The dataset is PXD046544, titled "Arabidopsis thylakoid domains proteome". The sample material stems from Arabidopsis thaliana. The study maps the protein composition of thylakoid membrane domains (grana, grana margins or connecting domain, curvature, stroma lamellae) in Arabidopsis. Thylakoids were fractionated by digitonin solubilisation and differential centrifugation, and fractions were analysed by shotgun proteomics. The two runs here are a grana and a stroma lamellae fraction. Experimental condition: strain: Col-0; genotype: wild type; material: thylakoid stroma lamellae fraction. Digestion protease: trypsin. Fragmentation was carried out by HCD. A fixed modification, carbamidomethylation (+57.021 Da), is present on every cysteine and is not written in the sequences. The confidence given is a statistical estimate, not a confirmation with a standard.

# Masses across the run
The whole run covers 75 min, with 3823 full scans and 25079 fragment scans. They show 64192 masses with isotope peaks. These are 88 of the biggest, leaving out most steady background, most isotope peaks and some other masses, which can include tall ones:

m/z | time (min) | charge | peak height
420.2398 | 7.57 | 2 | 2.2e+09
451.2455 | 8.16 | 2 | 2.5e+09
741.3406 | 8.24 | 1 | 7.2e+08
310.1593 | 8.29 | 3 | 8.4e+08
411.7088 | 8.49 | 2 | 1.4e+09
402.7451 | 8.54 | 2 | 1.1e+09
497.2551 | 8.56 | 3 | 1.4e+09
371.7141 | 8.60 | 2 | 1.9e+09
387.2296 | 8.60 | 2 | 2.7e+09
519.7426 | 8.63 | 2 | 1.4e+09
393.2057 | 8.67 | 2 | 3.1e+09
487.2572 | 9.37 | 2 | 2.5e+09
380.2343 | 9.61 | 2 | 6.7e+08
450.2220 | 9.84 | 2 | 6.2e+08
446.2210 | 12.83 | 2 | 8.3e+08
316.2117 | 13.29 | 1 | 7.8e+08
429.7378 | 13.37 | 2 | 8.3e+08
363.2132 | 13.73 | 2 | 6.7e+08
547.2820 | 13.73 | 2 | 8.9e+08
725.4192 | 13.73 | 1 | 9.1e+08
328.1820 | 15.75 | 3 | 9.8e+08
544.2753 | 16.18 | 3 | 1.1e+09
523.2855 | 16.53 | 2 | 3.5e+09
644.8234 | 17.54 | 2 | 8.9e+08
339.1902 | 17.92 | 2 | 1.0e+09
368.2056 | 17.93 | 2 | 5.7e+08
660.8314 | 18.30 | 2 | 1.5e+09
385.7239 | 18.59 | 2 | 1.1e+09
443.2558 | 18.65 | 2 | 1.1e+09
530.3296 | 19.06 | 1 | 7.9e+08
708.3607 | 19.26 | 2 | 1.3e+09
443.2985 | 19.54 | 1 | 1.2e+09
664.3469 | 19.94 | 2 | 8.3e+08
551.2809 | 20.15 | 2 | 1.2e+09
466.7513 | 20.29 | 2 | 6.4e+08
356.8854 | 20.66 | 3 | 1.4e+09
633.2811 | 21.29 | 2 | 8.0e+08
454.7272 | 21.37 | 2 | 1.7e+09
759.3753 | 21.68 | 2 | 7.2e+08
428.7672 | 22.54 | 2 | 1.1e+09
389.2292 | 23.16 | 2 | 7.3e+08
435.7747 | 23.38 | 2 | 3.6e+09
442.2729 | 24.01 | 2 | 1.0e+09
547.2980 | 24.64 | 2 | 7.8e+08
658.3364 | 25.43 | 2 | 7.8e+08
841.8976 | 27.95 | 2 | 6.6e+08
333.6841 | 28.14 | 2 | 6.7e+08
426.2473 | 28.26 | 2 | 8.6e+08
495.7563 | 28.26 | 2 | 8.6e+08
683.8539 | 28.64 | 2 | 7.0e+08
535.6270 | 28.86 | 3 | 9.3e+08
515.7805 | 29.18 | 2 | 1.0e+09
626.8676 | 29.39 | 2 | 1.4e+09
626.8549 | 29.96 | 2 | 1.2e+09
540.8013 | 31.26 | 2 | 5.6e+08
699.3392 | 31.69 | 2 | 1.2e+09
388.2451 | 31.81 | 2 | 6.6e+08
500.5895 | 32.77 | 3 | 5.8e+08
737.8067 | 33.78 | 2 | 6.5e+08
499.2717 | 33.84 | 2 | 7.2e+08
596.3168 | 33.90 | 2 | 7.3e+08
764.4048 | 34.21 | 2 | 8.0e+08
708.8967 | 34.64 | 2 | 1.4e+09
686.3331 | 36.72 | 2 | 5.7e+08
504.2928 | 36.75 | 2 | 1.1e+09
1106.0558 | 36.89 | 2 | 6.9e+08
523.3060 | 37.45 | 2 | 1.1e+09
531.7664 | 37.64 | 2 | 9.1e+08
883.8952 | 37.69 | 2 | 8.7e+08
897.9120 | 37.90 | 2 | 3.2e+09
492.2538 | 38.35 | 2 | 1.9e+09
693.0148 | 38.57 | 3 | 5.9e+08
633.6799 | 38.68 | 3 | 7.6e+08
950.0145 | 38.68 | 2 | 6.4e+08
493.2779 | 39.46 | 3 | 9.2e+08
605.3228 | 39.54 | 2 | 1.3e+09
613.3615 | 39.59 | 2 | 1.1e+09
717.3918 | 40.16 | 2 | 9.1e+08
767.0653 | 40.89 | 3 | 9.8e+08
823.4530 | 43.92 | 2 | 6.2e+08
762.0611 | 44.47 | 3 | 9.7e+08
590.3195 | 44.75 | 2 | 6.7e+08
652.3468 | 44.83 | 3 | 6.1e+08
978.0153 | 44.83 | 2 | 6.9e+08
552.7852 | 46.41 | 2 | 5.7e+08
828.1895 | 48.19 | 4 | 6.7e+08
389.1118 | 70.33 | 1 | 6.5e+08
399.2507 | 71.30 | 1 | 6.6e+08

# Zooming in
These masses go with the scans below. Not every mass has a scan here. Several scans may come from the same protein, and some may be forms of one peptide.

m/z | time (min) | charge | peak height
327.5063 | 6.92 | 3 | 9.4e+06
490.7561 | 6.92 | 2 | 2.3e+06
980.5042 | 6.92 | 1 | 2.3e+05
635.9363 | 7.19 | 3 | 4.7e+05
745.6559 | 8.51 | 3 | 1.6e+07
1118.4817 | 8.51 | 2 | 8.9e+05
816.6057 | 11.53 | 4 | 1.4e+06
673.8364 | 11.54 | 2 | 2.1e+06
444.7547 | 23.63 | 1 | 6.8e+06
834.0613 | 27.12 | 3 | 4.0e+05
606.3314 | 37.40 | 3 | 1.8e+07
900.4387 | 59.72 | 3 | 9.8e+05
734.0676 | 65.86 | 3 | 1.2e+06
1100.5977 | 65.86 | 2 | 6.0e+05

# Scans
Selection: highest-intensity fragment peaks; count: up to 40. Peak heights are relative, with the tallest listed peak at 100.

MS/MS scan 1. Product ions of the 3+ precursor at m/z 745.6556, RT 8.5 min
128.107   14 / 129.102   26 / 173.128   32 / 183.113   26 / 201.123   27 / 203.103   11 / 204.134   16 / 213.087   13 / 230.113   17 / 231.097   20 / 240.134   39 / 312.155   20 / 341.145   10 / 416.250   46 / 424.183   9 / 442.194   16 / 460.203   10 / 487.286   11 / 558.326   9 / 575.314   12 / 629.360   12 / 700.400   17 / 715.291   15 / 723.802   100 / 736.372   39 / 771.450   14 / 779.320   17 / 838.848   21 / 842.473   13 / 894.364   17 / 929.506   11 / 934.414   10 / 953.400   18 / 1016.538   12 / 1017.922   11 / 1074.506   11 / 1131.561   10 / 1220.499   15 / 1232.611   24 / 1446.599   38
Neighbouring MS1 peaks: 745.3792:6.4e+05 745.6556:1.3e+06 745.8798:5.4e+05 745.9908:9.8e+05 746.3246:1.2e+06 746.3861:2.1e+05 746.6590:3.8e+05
Fragment annotation:
| m/z | ion |
|---|---|
| 723.802 | y13++ |
| 1446.599 | y13 |
| 173.128 | a2 |
| 201.123 | b2 |
| 183.113 | b2-H2O |
| 129.102 | y1-H2O |
| 838.848 | y15++ |
| 231.097 | int TE |
| 312.155 | b3-H2O |
| 953.400 | y17++ |
| 230.113 | int TQ |
| 779.320 | y14-H2O++ |
| 894.364 | y16-NH3++ |
| 204.134 | y2 |
| 715.291 | y13-NH3++ |
| 1220.499 | y11 |
| 213.087 | int TE-H2O |
| 575.314 | y5 |
| 203.103 | int TE-CO |
| 1017.922 | y18++ |
| 460.203 | int TETQ |
| 934.414 | y8 |
Leading candidate: VTETQTEPEGNDDEDNKEGK
Reliability: 0.90

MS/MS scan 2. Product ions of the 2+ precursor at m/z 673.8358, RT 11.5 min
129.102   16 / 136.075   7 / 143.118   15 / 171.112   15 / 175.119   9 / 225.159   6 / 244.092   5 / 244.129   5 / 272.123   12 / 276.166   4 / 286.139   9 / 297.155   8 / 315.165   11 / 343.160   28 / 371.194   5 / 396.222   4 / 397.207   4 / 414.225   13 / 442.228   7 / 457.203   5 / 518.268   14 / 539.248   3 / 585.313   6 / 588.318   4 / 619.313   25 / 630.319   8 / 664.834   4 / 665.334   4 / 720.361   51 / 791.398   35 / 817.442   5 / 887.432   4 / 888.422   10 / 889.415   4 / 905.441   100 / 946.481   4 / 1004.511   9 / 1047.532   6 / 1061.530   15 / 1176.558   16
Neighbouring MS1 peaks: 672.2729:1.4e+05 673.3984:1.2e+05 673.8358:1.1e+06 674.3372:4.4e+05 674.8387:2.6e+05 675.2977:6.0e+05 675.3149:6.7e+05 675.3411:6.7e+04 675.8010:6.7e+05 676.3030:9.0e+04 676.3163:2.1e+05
Fragment annotation:
| m/z | ion |
|---|---|
| 905.441 | y9 |
| 720.361 | y7 |
| 791.398 | y8 |
| 343.160 | b4 |
| 619.313 | y6 |
| 1176.558 | y12 |
| 171.112 | b2 |
| 1061.530 | y11 |
| 143.118 | a2 |
| 518.268 | y5 |
| 272.123 | int DGV |
| 315.165 | a4 |
| 888.422 | y9-NH3 |
| 286.139 | b3 |
| 175.119 | y1 |
| 1004.511 | y10 |
| 442.228 | b5 |
| 244.092 | int ADG |
| 276.166 | y2 |
| 665.334 | p-H2O++ 13C |
| 887.432 | y9-H2O |
| 664.834 | p-H2O++ |
| 539.248 | b6-NH3 |
Leading candidate: VADGVNATTGNATR
Reliability: 0.99

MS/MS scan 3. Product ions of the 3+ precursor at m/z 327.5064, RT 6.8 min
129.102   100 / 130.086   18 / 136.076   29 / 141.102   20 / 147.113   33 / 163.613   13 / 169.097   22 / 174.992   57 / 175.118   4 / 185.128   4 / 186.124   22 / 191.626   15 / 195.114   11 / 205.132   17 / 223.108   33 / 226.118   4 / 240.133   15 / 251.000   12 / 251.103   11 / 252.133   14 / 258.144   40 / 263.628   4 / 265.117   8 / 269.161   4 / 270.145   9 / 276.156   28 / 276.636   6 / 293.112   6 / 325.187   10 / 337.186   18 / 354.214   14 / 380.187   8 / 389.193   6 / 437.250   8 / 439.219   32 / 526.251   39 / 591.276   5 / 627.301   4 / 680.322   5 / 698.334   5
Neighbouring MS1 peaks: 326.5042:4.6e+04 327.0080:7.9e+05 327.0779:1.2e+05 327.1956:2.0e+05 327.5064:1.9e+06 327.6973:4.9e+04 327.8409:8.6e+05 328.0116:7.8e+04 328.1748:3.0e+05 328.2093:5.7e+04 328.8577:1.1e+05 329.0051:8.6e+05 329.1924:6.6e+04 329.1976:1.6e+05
Fragment annotation:
| m/z | ion |
|---|---|
| 129.102 | y1-H2O |
| 258.144 | y2-H2O |
| 526.251 | y4 |
| 147.113 | y1 |
| 223.108 | int SY-CO |
| 439.219 | y3 |
| 136.076 | imm. Y |
| 276.156 | y2 |
| 186.124 | b2 |
| 169.097 | b2-NH3 |
| 337.186 | b4-NH3 |
| 130.086 | y1-NH3 |
| 252.133 | int PAT-H2O |
| 354.214 | b4 |
| 251.103 | int SY |
| 270.145 | int PAT |
| 437.250 | b5-H2O |
| 265.117 | int YE-CO |
| 293.112 | int YE |
| 389.193 | y7-H2O++ |
| 698.334 | y6 |
| 680.322 | y6-H2O |
| 627.301 | y5 |
| 263.628 | y4++ |
Leading candidate: GKPATSYEK
Reliability: 0.99

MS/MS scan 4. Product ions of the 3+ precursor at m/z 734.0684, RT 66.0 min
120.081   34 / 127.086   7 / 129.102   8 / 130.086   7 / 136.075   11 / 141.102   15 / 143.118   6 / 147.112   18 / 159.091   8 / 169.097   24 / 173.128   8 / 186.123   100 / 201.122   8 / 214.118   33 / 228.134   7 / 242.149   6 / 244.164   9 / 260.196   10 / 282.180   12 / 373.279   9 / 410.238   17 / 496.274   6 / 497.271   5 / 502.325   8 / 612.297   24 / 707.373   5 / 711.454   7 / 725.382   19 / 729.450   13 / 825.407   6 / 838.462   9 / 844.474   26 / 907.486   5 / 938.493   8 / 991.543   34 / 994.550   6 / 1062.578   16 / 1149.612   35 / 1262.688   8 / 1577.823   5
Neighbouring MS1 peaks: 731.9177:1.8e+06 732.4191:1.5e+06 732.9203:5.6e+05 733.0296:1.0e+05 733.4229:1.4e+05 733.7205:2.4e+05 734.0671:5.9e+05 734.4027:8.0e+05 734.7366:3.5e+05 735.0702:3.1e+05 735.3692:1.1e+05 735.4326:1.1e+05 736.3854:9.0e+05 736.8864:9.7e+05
Fragment annotation:
| m/z | ion |
|---|---|
| 186.123 | a2 |
| 1149.612 | y10 |
| 991.543 | y8 |
| 120.081 | imm. F |
| 214.118 | b2 |
| 844.474 | y7 |
| 612.297 | int PALQSD |
| 169.097 | int PA |
| 147.112 | y1 |
| 410.238 | int PALQ |
| 1062.578 | y9 |
| 141.102 | int PA-CO |
| 729.450 | y6 |
| 282.180 | int PAL |
| 260.196 | y2 |
| 373.279 | y3 |
| 502.325 | y4 |
| 173.128 | int LS-CO |
| 201.122 | int LS |
| 129.102 | y1-H2O |
| 1262.688 | y11 |
| 938.493 | b9 |
| 228.134 | int NL |
| 130.086 | y1-NH3 |
| 242.149 | int LQ |
| 825.407 | b8 |
| 496.274 | y8++ |
| 1577.823 | y14 |
| 497.271 | int PALQS |
Leading candidate: NVPALQSDLLSAFDNLELLK
Reliability: 0.99

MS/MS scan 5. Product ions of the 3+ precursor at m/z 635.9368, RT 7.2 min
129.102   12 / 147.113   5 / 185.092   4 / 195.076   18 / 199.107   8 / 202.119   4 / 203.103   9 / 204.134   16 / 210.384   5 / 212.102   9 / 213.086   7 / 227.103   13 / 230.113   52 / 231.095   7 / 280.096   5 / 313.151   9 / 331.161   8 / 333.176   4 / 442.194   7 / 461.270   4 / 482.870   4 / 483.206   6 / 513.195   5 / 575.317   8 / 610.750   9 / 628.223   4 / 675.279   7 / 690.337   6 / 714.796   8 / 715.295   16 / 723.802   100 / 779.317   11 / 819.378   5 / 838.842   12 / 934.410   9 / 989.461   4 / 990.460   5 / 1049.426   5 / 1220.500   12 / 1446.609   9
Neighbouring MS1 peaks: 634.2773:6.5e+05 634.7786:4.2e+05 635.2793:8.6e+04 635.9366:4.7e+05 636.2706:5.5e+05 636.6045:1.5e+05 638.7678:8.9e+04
Compared with scan 1, this peptide measures about 329.16 Da lighter. The peaks in common include scan 1's y2, y5, y8, y11, y13, y13++ and y15++.
Fragment annotation:
| m/z | ion |
|---|---|
| 723.802 | y13++ |
| 230.113 | b2 |
| 715.295 | y13-NH3++ |
| 204.134 | y2 |
| 227.103 | int EP |
| 1220.500 | y11 |
| 129.102 | y1-H2O |
| 838.842 | y15++ |
| 779.317 | y14-H2O++ |
| 610.750 | y11++ |
| 934.410 | y8 |
| 1446.609 | y13 |
| 313.151 | b3-H2O |
| 212.102 | b2-H2O |
| 714.796 | y13-H2O++ |
| 575.317 | y5 |
| 331.161 | b3 |
| 199.107 | int EP-CO |
| 675.279 | y12++ |
| 442.194 | b4-H2O |
| 213.086 | b2-NH3 |
| 690.337 | y6 |
| 147.113 | y1 |
| 1049.426 | y9 |
| 513.195 | int PEGND |
| 819.378 | y7 |
| 202.119 | a2 |
| 333.176 | y3 |
| 628.223 | int PEGNDD |
| 461.270 | y4 |
Leading candidate: TQTEPEGNDDEDNKEGK
Reliability: 0.99

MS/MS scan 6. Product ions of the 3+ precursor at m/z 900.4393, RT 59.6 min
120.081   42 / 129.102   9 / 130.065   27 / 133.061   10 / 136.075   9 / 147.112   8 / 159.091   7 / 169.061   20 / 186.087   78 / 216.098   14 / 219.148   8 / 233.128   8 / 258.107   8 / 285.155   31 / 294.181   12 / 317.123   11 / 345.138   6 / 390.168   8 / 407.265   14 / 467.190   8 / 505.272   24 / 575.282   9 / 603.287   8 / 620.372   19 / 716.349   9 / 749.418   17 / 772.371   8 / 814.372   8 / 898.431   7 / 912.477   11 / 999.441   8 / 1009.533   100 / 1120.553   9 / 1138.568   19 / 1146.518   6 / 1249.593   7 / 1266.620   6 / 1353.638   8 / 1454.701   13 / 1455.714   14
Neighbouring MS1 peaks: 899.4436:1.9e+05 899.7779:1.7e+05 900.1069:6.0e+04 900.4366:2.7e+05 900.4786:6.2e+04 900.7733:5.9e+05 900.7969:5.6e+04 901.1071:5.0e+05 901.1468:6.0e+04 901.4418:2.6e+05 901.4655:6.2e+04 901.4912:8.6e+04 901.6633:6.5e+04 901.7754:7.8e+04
Fragment annotation:
| m/z | ion |
|---|---|
| 1009.533 | y9 |
| 186.087 | b2 |
| 120.081 | imm. F |
| 285.155 | b3 |
| 505.272 | y9++ |
| 169.061 | b2-NH3 |
| 620.372 | y6 |
| 1138.568 | y10 |
| 749.418 | y7 |
| 216.098 | int SQ |
| 407.265 | y3 |
| 1455.714 | y13 13C |
| 1454.701 | y13 |
| 294.181 | y2 |
| 912.477 | y8 |
| 129.102 | y1-H2O |
| 1120.553 | y10-H2O |
| 136.075 | imm. Y |
| 467.190 | int FGFD |
| 258.107 | int QE |
| 999.441 | b9 |
| 147.112 | y1 |
| 1249.593 | y11-NH3 |
| 1146.518 | b10 |
| 345.138 | int SQE |
| 1266.620 | y11 |
Leading candidate: GQVFGFDTFFVTSQEPYEGGVLFK
Reliability: 0.99

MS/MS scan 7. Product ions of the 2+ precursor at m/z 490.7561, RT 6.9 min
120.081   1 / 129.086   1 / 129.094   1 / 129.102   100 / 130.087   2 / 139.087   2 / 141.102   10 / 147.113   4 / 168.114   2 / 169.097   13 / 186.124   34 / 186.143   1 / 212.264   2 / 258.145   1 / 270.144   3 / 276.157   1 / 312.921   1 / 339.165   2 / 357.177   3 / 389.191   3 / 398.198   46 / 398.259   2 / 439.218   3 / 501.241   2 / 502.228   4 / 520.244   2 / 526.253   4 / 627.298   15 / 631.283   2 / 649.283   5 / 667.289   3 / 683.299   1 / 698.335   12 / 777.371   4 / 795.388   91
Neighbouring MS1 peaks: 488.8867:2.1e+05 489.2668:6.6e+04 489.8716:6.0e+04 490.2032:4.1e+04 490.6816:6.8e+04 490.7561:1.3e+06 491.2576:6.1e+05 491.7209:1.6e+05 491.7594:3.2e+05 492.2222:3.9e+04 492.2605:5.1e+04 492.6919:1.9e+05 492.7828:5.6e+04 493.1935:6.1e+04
Same neutral mass as scan 3, in a different charge state and at about the same time. Shared peaks include scan 3's b2, y1, y2, y3, y4, y5 and y6.
Fragment annotation:
| m/z | ion |
|---|---|
| 129.102 | y1-H2O |
| 795.388 | y7 |
| 398.198 | y7++ |
| 186.124 | b2 |
| 627.298 | y5 |
| 169.097 | b2-NH3 |
| 698.335 | y6 |
| 649.283 | int PATSYE |
| 777.371 | y7-H2O |
| 147.113 | y1 |
| 526.253 | y4 |
| 270.144 | int PAT |
| 389.191 | y7-H2O++ |
| 439.218 | y3 |
| 357.177 | int PATS |
| 130.087 | y1-NH3 |
| 168.114 | b2-H2O |
| 276.157 | y2 |
| 258.145 | y2-H2O |
Leading candidate: GKPATSYEK
Reliability: 0.99

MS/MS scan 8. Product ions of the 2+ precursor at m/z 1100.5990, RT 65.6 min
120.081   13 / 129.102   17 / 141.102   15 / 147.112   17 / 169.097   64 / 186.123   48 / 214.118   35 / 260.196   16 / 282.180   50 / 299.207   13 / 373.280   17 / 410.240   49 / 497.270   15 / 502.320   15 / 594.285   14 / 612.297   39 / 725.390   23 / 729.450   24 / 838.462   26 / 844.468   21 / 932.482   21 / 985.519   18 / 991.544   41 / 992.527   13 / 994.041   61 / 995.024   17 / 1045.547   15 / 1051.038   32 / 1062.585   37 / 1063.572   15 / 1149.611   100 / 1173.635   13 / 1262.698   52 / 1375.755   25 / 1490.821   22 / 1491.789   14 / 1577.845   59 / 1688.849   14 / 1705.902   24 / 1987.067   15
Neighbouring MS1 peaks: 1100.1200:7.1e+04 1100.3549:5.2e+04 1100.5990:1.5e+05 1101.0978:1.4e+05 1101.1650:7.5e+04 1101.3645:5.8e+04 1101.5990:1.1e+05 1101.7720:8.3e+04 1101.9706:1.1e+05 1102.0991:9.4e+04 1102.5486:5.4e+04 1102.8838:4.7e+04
The same neutral mass as scan 4, in a different charge state and at about the same time. Shared peaks include scan 4's y4, y6, y7, y8, y9, y10, y11 and y14.
Fragment annotation:
| m/z | ion |
|---|---|
| 1149.611 | y10 |
| 169.097 | int PA |
| 994.041 | y18++ |
| 1577.845 | y14 |
| 1262.698 | y11 |
| 282.180 | int PAL |
| 410.240 | int PALQ |
| 186.123 | a2 |
| 991.544 | y8 |
| 612.297 | int PALQSD |
| 1062.585 | y9 |
| 214.118 | b2 |
| 1705.902 | y15 |
| 729.450 | y6 |
| 1490.821 | y13 |
| 844.468 | y7 |
| 985.519 | y18-NH3++ |
| 373.280 | y3 |
| 147.112 | y1 |
| 129.102 | y1-H2O |
| 260.196 | y2 |
| 141.102 | int PA-CO |
| 1987.067 | y18 |
| 497.270 | int PALQS |
| 1045.547 | y9-NH3 |
| 502.320 | y4 |
| 120.081 | imm. F |
Leading candidate: NVPALQSDLLSAFDNLELLK
Reliability: 0.99

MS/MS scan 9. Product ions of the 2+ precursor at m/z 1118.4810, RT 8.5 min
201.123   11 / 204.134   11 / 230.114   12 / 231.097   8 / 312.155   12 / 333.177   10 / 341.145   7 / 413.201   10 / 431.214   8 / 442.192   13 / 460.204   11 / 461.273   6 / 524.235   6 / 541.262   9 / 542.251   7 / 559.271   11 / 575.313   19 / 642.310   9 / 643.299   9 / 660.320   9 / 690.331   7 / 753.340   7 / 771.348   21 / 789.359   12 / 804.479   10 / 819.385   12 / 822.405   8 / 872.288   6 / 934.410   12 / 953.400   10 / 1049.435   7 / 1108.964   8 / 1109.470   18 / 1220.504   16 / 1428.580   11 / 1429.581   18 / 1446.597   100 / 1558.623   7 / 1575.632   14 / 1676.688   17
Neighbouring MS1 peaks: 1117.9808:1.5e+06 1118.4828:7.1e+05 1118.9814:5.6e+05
Fragment annotation:
| m/z | ion |
|---|---|
| 1446.597 | y13 |
| 771.348 | b7-H2O |
| 575.313 | y5 |
| 1109.470 | p-NH3++ |
| 1429.581 | y13-NH3 |
| 1676.688 | y15 |
| 1220.504 | y11 |
| 1575.632 | y14 |
| 819.385 | y7 |
| 934.410 | y8 |
| 230.114 | int TQ |
| 789.359 | b7 |
| 312.155 | b3-H2O |
| 204.134 | y2 |
| 201.123 | b2 |
| 460.204 | int TETQ |
| 559.271 | b5 |
| 1428.580 | y13-H2O |
| 333.177 | y3 |
| 953.400 | y17++ |
| 413.201 | b4-H2O |
| 660.320 | b6 |
| 541.262 | b5-H2O |
| 643.299 | b6-NH3 |
| 642.310 | b6-H2O |
| 1108.964 | p-H2O++ |
| 431.214 | b4 |
| 231.097 | int TE |
| 1558.623 | y14-NH3 |
| 1049.435 | y9 |
| 542.251 | b5-NH3 |
| 461.273 | y4 |
Leading candidate: VTETQTEPEGNDDEDNKEGK as its M+1 isotope
Reliability: 0.99

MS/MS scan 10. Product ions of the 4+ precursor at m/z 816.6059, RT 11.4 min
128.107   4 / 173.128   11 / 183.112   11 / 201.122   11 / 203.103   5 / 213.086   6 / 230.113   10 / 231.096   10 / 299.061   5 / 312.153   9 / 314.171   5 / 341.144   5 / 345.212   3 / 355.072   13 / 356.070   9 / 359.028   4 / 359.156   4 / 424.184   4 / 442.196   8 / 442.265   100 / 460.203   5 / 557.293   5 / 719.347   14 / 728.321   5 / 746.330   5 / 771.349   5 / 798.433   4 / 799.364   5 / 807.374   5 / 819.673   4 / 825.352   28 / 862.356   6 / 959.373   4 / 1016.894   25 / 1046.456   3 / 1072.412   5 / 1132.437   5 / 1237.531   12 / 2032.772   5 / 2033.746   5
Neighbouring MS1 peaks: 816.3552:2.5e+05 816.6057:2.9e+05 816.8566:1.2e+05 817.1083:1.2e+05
Fragment annotation:
| m/z | ion |
|---|---|
| 442.265 | y4 |
| 825.352 | y23+++ |
| 1237.531 | y23++ |
| 173.128 | a2 |
| 201.122 | b2 |
| 183.112 | b2-H2O |
| 231.096 | int TE |
| 230.113 | int TQ |
| 312.153 | b3-H2O |
| 213.086 | int DP |
| 341.144 | int ETQ-H2O |
| 771.349 | b7-H2O |
| 203.103 | int TE-CO |
| 460.203 | int TETQ |
| 557.293 | y5 |
| 359.156 | int ETQ |
| 1046.456 | y10 |
| 345.212 | y3 |
Leading candidate: VTETQTEPEGNDDEDNKEGKESSADDPPTK as its M+1 isotope
Reliability: 0.60
Other possibilities: something else, 0.40

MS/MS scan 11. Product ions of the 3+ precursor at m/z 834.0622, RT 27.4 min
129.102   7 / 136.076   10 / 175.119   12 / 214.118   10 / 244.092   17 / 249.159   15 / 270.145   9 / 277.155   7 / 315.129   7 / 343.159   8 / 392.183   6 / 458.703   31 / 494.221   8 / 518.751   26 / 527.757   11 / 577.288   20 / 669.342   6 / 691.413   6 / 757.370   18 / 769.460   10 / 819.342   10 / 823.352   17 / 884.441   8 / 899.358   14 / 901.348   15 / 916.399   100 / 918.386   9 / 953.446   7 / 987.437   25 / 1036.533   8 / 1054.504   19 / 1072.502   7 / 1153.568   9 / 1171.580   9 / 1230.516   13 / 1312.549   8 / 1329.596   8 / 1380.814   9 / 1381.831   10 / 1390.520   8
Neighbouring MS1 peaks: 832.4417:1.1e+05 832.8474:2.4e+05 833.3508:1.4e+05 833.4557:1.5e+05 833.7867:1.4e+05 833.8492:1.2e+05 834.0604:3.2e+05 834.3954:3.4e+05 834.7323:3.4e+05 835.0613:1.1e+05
Fragment annotation:
| m/z | ion |
|---|---|
| 916.399 | y8 |
| 458.703 | y8++ |
| 987.437 | y9 |
| 1054.504 | b10-H2O |
| 244.092 | int NE |
| 899.358 | y8-NH3 |
| 1230.516 | y11 |
| 214.118 | int VN |
| 819.342 | y7 |
| 1171.580 | b11 |
| 1153.568 | b11-H2O |
| 343.159 | int VNE |
| 1312.549 | y12-NH3 |
| 884.441 | b8 |
| 494.221 | y9++ |
| 1329.596 | y12 |
| 129.102 | y1-H2O |
| 315.129 | int NEA |
| 1072.502 | b10 |
| 953.446 | b9-H2O |
| 669.342 | b6 |
Leading candidate: IPTELN[+0.9840]SQSTVVNEAPGNEEENK
Reliability: 0.85
Other possibilities: something else, 0.15

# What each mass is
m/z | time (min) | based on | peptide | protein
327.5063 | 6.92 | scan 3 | GKPATSYEK | EGY2
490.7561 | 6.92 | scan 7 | GKPATSYEK | EGY2
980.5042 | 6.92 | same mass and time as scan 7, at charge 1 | GKPATSYEK | EGY2
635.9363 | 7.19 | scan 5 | TQTEPEGNDDEDNKEGK | EGY2
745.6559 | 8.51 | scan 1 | VTETQTEPEGNDDEDNKEGK | EGY2
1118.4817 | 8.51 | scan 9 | VTETQTEPEGNDDEDNKEGK as its M+1 isotope | EGY2
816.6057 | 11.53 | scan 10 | VTETQTEPEGNDDEDNKEGKESSADDPPTK as its M+1 isotope (uncertain) | EGY2, if the peptide is right
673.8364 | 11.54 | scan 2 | VADGVNATTGNATR | At2g44920
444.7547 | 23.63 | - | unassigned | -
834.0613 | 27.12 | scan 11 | IPTELN[+0.9840]SQSTVVNEAPGNEEENK | EGY2
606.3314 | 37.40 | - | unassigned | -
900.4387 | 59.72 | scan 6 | GQVFGFDTFFVTSQEPYEGGVLFK | EGY2
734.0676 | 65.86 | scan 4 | NVPALQSDLLSAFDNLELLK | EGY2
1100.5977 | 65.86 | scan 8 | NVPALQSDLLSAFDNLELLK | EGY2

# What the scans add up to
- Scans 1, 3, 4, 5, 6, 7, 8, 9 and 11: 6 peptides of Probable zinc metalloprotease EGY2, chloroplastic (EGY2, Q9FFK3). These scans cover residues 65-84, 95-117, 189-212, 217-225 and 289-308 of its 556 residues. Scan 10 may belong here too.